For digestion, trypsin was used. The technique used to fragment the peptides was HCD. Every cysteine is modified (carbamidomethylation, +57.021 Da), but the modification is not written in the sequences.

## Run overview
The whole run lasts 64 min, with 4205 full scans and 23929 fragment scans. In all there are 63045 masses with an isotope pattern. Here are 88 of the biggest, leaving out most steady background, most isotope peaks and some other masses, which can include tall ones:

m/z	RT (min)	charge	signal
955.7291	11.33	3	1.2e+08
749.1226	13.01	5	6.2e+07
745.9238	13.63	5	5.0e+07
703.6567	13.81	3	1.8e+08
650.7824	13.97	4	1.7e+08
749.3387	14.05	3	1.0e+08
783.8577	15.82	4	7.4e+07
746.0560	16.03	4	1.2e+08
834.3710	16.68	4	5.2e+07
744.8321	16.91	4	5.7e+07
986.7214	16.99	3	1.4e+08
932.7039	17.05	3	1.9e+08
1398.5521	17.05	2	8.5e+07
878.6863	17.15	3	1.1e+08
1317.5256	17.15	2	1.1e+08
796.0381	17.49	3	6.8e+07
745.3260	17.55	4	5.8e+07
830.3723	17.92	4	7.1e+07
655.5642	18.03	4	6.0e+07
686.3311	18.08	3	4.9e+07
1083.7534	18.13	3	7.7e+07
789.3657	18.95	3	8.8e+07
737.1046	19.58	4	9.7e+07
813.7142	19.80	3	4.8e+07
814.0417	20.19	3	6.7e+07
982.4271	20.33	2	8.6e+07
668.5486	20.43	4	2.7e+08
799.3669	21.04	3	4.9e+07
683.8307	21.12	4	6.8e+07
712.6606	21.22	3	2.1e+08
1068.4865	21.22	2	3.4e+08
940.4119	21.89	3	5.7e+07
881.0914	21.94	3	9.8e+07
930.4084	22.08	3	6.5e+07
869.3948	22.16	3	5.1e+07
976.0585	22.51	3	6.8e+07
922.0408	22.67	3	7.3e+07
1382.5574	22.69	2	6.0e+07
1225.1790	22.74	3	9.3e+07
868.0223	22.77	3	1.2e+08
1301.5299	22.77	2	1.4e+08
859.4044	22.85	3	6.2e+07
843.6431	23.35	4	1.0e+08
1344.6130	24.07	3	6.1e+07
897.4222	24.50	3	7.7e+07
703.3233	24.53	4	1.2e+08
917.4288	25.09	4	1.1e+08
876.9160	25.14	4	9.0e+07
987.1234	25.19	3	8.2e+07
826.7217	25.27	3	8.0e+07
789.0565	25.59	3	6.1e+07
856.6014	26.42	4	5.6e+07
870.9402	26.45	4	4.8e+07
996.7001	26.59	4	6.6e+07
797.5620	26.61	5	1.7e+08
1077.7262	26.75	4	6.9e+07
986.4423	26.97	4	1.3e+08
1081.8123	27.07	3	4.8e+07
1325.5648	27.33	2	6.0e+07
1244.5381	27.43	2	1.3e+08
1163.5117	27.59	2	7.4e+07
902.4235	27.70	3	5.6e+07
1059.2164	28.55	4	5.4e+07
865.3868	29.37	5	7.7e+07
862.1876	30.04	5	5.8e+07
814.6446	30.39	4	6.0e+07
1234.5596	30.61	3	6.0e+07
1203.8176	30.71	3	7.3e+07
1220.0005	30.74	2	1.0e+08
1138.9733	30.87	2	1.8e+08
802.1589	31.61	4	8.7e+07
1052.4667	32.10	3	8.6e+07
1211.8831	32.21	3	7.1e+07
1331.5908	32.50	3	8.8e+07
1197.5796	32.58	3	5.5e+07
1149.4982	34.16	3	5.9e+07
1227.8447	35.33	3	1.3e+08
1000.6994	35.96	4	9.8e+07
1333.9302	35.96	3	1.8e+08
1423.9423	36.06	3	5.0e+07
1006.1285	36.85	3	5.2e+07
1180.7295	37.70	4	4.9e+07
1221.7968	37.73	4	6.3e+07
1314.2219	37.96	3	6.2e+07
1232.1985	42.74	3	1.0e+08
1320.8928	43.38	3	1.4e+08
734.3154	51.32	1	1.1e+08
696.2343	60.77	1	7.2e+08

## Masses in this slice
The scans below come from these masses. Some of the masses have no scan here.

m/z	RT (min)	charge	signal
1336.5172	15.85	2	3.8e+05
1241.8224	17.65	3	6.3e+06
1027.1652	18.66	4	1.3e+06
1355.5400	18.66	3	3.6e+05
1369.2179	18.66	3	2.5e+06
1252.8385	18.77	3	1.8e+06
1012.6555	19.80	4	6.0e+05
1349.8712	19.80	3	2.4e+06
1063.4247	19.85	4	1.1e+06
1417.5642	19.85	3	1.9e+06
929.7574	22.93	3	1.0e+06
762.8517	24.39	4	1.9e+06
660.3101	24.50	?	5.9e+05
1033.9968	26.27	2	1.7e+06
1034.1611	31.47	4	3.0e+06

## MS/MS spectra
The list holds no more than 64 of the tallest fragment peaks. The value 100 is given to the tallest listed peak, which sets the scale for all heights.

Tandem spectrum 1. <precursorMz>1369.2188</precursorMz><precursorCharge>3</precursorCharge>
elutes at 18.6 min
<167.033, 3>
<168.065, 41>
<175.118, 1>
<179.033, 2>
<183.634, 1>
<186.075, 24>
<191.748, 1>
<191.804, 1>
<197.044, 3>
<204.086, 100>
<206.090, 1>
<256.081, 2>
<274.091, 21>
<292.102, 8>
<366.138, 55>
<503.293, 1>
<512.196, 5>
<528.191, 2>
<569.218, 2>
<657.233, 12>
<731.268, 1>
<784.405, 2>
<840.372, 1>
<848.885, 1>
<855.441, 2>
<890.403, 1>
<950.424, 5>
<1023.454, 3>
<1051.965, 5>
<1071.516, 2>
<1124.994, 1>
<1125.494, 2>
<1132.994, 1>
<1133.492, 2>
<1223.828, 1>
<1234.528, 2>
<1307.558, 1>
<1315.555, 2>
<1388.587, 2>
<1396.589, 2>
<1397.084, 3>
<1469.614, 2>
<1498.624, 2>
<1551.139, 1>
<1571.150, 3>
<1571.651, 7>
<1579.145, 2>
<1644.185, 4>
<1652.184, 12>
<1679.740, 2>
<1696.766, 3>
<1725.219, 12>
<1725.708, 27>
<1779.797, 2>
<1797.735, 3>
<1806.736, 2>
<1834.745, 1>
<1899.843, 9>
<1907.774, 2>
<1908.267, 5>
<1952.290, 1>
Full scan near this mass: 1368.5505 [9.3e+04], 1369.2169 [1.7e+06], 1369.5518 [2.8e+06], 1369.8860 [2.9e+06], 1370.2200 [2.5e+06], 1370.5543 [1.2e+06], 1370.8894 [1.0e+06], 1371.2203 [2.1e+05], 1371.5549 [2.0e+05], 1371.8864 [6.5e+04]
Leading candidate: GYYNQSEGGSHTIQR, glycosylated (about 2409 Da of glycan, composition uncertain)
Chance of being right: 90%
Explained peaks: HexNAc-2H2O oxonium = 168.065, y1 = 175.118, HexNAc-H2O oxonium = 186.075, HexNAc oxonium = 204.086, NeuAc-H2O oxonium = 274.091, NeuAc oxonium = 292.102, HexHexNAc oxonium = 366.138, HexHexNAcFuc oxonium = 512.196, Hex2HexNAc oxonium = 528.191, HexHexNAcNeuAc oxonium = 657.233, Y0++ = 848.885, y8 = 855.441, Y1++ = 950.424, Y1+Fuc++ = 1023.454, Y2++ = 1051.965, y10 = 1071.516, Y2+Fuc++ = 1124.994, Y2+Fuc++ 13C = 1125.494, Y3++ = 1132.994, Y3++ 13C = 1133.492, Y0 = 1696.766, Y1 = 1899.843

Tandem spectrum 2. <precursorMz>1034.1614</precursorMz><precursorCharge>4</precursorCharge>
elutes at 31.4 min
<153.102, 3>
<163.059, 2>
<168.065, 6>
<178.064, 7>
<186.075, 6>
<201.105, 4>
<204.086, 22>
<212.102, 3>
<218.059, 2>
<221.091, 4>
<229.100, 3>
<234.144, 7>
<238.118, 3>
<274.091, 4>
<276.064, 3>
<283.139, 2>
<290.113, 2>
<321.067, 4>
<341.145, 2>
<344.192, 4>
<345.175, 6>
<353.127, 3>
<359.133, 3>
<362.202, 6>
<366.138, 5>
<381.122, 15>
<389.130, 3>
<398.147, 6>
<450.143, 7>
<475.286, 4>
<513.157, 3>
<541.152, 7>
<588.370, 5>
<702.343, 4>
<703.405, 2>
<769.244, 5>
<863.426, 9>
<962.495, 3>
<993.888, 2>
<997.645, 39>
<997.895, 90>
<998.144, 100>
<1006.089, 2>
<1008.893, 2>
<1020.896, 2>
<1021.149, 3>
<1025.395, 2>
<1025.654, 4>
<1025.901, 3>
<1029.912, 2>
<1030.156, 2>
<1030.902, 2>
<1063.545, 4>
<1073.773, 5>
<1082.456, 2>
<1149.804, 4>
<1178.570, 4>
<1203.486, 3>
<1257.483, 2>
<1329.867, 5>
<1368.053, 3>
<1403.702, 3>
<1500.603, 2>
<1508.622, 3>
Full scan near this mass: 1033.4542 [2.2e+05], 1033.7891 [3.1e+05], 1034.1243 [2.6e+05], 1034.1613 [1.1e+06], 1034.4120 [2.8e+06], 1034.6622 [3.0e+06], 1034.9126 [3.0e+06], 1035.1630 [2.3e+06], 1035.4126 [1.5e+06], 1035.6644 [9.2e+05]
Leading candidate: not identified

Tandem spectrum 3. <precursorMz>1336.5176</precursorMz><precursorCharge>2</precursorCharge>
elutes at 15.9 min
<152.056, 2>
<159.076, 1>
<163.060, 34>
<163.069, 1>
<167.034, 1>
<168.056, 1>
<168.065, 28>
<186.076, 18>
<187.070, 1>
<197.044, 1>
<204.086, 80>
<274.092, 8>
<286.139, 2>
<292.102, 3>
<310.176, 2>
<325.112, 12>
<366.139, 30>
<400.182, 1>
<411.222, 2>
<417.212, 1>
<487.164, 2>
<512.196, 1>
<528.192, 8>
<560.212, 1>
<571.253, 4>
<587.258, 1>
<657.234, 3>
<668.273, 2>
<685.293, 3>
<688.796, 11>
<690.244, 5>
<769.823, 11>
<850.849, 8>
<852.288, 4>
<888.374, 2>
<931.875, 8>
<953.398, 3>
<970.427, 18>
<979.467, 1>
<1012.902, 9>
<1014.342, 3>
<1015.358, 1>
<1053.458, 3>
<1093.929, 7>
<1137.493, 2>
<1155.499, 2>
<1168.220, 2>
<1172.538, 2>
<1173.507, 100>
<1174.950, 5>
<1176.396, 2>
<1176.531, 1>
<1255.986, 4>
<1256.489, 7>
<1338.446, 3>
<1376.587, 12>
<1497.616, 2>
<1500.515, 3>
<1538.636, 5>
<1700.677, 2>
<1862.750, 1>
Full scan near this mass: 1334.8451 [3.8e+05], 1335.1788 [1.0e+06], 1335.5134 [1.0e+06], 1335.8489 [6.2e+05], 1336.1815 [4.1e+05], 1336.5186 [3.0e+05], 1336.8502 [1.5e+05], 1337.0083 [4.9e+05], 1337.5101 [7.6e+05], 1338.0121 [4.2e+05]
Leading candidate: unidentified

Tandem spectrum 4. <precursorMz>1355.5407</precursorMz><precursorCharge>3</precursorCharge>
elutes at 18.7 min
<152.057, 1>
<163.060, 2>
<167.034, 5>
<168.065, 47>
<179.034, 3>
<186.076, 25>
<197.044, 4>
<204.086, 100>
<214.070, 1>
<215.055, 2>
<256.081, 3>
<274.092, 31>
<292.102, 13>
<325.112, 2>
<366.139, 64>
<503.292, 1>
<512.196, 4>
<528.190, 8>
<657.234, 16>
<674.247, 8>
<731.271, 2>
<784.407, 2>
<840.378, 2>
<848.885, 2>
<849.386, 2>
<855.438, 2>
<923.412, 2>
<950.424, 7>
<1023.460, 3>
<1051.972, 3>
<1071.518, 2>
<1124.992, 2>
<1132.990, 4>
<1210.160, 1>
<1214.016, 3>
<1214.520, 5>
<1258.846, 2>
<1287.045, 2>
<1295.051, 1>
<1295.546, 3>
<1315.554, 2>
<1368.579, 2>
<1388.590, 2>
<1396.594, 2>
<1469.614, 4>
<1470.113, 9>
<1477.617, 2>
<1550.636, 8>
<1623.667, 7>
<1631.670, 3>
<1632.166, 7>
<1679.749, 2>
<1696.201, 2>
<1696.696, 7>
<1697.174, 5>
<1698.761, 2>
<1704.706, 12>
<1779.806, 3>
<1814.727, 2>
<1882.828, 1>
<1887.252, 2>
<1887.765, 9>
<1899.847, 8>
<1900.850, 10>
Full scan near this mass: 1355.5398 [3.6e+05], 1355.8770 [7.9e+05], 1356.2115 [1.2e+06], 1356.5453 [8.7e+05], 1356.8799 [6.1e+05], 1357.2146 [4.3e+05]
Leading candidate: unidentified

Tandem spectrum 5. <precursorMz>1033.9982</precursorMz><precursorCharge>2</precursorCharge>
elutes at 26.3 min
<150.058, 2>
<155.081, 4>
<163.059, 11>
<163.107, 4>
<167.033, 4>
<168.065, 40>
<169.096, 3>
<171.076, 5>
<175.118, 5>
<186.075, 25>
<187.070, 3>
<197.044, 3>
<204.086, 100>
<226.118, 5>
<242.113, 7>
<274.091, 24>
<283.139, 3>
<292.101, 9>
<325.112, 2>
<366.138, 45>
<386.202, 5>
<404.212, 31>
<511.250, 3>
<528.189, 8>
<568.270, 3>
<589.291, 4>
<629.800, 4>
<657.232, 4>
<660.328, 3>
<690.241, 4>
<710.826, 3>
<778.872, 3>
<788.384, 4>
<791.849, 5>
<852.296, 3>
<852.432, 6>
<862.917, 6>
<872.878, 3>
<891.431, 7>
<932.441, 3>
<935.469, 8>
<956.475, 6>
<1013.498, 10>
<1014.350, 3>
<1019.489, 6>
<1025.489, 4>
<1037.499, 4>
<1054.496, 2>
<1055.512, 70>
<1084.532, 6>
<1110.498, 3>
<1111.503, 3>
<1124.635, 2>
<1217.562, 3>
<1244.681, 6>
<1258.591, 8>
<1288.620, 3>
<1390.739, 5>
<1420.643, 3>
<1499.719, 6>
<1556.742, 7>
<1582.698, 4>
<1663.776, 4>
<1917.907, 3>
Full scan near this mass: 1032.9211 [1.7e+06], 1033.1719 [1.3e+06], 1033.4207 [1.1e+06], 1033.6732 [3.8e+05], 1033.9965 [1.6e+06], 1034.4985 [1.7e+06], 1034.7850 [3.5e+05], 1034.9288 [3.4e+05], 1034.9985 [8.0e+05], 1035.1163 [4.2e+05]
Leading candidate: no confident match

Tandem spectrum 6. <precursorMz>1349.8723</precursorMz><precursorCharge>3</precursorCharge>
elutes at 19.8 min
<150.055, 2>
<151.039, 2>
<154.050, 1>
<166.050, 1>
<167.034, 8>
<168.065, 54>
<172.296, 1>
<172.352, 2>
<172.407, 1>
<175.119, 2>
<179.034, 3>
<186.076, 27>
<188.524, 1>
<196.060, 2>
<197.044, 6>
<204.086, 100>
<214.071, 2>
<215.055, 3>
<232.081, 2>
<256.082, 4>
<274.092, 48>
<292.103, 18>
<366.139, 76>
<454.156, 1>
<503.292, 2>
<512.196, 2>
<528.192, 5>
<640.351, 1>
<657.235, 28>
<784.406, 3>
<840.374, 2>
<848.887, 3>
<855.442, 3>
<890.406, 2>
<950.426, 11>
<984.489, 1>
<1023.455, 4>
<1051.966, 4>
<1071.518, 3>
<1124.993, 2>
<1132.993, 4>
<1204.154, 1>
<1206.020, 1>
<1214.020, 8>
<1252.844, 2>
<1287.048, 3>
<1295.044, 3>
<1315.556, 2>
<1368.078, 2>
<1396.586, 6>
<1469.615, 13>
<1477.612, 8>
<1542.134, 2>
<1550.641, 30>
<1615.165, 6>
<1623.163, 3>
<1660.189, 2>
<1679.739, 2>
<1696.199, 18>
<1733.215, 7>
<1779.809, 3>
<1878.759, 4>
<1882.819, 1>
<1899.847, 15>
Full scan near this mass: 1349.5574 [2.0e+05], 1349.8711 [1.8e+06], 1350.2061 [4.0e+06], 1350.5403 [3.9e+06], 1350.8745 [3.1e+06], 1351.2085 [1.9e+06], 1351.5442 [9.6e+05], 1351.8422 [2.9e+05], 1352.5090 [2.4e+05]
Leading candidate: GYYN[Glycan:HexNAc4Hex5Fuc1NeuAc2]QSEGGSHTIQR
Chance of being right: 90%
Explained peaks: HexNAc-2H2O oxonium = 168.065, y1 = 175.119, HexNAc-H2O oxonium = 186.076, HexNAc oxonium = 204.086, NeuAc-H2O oxonium = 274.092, NeuAc oxonium = 292.103, HexHexNAc oxonium = 366.139, HexHexNAcFuc oxonium = 512.196, Hex2HexNAc oxonium = 528.192, HexHexNAcNeuAc oxonium = 657.235, Y0++ = 848.887, y8 = 855.442, Y1++ = 950.426, y9 = 984.489, Y1+Fuc++ = 1023.455, Y2++ = 1051.966, y10 = 1071.518, Y2+Fuc++ = 1124.993, Y3++ = 1132.993, Y4++ = 1214.020, Y5++ = 1295.044, Y1 = 1899.847

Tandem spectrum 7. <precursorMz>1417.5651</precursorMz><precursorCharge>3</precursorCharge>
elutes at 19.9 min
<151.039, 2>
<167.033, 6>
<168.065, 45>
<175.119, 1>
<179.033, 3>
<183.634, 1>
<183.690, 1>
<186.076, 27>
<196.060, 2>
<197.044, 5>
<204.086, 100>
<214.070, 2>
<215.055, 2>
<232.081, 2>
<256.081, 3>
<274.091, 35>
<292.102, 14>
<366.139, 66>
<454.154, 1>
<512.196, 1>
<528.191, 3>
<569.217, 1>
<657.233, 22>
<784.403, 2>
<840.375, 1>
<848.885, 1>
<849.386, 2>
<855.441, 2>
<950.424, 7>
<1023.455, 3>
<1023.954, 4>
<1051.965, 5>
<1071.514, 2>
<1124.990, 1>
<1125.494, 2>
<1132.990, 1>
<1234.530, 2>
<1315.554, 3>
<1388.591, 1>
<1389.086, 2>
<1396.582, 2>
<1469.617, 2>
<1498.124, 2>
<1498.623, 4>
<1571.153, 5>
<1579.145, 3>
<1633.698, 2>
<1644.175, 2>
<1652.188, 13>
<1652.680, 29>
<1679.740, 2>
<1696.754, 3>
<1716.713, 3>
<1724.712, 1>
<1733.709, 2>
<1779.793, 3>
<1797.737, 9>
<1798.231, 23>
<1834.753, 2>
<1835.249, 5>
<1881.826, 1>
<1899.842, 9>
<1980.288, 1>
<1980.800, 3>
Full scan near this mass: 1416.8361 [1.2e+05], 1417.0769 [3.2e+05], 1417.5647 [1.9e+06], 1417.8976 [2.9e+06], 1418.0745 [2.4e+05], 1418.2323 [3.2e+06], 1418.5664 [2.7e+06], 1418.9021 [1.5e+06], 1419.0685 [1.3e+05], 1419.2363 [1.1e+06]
Leading candidate: GYYN[Glycan:HexNAc5Hex5Fuc1NeuAc2]QSEGGSHTIQR
Chance of being right: 90%
Explained peaks: HexNAc-2H2O oxonium = 168.065, y1 = 175.119, HexNAc-H2O oxonium = 186.076, HexNAc oxonium = 204.086, NeuAc-H2O oxonium = 274.091, NeuAc oxonium = 292.102, HexHexNAc oxonium = 366.139, HexHexNAcFuc oxonium = 512.196, Hex2HexNAc oxonium = 528.191, HexHexNAcNeuAc oxonium = 657.233, Y0++ = 848.885, Y0++ 13C = 849.386, y8 = 855.441, Y1++ = 950.424, Y1+Fuc++ = 1023.455, Y1+Fuc++ 13C = 1023.954, Y2++ = 1051.965, y10 = 1071.514, Y2+Fuc++ = 1124.990, Y2+Fuc++ 13C = 1125.494, Y3++ = 1132.990, Y0 = 1696.754, Y1 = 1899.842

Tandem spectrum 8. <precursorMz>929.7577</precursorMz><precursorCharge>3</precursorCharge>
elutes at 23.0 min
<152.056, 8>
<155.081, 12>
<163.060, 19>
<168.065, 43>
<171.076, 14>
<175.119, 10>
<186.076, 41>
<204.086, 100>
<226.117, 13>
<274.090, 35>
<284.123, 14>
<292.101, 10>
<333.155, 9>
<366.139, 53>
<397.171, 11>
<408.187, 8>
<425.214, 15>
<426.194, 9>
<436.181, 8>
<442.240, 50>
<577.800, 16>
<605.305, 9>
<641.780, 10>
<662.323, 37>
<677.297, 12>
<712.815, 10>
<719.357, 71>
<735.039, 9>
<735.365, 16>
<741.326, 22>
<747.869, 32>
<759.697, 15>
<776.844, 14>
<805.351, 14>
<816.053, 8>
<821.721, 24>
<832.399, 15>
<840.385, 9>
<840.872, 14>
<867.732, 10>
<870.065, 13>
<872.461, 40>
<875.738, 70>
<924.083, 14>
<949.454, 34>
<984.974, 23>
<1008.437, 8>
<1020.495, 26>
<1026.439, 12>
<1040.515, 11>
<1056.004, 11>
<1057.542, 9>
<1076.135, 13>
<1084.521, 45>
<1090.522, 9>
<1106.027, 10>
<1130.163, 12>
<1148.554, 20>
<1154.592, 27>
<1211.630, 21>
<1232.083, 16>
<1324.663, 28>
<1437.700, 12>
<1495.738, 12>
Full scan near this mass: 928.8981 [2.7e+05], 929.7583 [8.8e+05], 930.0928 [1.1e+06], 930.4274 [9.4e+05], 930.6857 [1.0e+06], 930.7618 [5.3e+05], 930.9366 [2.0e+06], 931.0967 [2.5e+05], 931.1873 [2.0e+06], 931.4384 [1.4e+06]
Leading candidate: no reliable match

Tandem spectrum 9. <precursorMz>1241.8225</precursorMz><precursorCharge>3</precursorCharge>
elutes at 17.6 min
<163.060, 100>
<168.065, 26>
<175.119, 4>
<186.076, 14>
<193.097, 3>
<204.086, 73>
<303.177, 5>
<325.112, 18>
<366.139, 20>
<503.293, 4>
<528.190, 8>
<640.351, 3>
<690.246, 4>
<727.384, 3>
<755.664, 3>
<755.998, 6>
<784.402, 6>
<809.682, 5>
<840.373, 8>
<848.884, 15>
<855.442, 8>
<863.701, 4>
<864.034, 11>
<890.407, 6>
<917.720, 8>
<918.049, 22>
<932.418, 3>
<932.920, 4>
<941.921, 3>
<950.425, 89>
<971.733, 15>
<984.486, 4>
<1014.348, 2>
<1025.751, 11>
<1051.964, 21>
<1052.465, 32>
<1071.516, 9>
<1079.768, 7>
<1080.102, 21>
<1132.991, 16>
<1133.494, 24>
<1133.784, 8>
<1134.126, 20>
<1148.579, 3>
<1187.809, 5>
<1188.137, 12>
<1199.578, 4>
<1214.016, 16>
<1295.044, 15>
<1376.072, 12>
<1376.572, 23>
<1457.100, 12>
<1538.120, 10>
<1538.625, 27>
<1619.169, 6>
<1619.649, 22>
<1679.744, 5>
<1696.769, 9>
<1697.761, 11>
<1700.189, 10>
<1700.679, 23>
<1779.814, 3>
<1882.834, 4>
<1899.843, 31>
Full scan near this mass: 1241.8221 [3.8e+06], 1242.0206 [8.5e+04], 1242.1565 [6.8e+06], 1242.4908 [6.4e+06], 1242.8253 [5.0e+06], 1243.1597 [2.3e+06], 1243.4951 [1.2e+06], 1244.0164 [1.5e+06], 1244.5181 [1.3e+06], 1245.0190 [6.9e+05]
Leading candidate: GYYN[Glycan:HexNAc2Hex10]QSEGGSHTIQR
Chance of being right: 90%
Explained peaks: HexNAc-2H2O oxonium = 168.065, y1 = 175.119, HexNAc-H2O oxonium = 186.076, a2 = 193.097, HexNAc oxonium = 204.086, y2 = 303.177, HexHexNAc oxonium = 366.139, Hex2HexNAc oxonium = 528.190, Y3+++ = 755.664, Y3+++ 13C = 755.998, Y4+++ = 809.682, Y0++ = 848.884, y8 = 855.442, Y5+++ = 863.701, Y5+++ 13C = 864.034, Y1++ = 950.425, y9 = 984.486, Y2++ = 1051.964, Y2++ 13C = 1052.465, y10 = 1071.516, Y3++ = 1132.991, Y3++ 13C = 1133.494, y11 = 1199.578, Y4++ = 1214.016, Y5++ = 1295.044, Y0 = 1696.769, Y0 13C = 1697.761, Y1 = 1899.843

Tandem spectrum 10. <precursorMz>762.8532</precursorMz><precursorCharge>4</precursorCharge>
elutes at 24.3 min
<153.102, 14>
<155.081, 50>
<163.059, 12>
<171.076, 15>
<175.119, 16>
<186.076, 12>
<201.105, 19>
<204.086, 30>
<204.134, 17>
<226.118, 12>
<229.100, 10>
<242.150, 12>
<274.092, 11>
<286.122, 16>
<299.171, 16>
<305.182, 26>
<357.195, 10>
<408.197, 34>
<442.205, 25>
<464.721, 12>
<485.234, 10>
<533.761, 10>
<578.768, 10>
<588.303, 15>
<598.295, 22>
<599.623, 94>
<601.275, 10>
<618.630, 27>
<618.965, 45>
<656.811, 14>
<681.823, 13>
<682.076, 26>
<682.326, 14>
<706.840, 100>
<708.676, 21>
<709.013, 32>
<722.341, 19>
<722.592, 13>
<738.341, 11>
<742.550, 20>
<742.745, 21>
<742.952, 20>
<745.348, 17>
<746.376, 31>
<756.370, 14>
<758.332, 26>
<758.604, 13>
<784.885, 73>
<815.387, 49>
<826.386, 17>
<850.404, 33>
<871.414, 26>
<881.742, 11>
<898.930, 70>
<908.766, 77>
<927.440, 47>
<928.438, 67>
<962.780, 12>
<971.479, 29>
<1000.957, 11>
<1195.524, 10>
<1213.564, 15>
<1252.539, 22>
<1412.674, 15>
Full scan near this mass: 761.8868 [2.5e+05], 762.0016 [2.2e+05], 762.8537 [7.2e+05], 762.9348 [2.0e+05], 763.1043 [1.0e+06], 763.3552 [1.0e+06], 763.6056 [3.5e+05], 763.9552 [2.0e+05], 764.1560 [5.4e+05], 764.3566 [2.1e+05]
Leading candidate: none found

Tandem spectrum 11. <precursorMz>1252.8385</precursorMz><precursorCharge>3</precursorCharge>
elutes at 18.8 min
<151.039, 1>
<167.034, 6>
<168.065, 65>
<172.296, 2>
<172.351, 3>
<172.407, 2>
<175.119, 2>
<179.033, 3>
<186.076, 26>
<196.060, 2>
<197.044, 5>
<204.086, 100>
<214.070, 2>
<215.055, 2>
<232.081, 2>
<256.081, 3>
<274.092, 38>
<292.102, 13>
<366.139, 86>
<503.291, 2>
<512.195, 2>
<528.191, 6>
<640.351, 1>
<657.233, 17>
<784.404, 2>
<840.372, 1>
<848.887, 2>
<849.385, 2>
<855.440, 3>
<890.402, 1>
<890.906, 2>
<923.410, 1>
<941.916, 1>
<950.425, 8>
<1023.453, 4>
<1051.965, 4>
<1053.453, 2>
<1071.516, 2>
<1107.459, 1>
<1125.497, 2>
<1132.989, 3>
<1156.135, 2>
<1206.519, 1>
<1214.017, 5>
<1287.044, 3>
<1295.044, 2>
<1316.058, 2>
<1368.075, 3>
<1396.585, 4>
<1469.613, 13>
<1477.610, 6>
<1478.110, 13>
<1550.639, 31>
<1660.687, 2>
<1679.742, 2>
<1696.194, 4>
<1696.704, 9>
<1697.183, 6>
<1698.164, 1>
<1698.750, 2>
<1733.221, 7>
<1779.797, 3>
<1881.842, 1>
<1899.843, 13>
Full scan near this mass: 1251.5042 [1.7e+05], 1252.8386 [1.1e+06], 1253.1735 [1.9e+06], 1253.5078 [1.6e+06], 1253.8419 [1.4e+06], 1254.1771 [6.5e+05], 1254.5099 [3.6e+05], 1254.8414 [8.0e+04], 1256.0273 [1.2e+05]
Leading candidate: GYYN[Glycan:HexNAc4Hex5Fuc1NeuAc1]QSEGGSHTIQR
Chance of being right: 90%
Explained peaks: HexNAc-2H2O oxonium = 168.065, y1 = 175.119, HexNAc-H2O oxonium = 186.076, HexNAc oxonium = 204.086, NeuAc-H2O oxonium = 274.092, NeuAc oxonium = 292.102, HexHexNAc oxonium = 366.139, HexHexNAcFuc oxonium = 512.195, Hex2HexNAc oxonium = 528.191, HexHexNAcNeuAc oxonium = 657.233, Y0++ = 848.887, Y0++ 13C = 849.385, y8 = 855.440, Y1++ = 950.425, Y1+Fuc++ = 1023.453, Y2++ = 1051.965, y10 = 1071.516, Y3++ = 1132.989, Y4++ = 1214.017, Y5++ = 1295.044, Y1 = 1899.843

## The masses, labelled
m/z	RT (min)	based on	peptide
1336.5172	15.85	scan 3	unlabelled
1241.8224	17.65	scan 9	GYYN[Glycan:HexNAc2Hex10]QSEGGSHTIQR
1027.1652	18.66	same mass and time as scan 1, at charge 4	GYYNQSEGGSHTIQR with an N-glycan of about 2409 Da, composition not settled
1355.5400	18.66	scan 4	unlabelled
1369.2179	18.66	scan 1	GYYNQSEGGSHTIQR plus an N-glycan near 2409 Da; its composition is open
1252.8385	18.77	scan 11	GYYN[Glycan:HexNAc4Hex5Fuc1NeuAc1]QSEGGSHTIQR
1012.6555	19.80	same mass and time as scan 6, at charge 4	GYYN[Glycan:HexNAc4Hex5Fuc1NeuAc2]QSEGGSHTIQR
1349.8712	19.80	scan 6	GYYN[Glycan:HexNAc4Hex5Fuc1NeuAc2]QSEGGSHTIQR
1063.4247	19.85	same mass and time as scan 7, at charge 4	GYYN[Glycan:HexNAc5Hex5Fuc1NeuAc2]QSEGGSHTIQR
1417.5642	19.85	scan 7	GYYN[Glycan:HexNAc5Hex5Fuc1NeuAc2]QSEGGSHTIQR
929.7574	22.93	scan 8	unlabelled
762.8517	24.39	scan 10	unlabelled
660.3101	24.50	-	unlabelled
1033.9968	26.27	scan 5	unlabelled
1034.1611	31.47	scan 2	unlabelled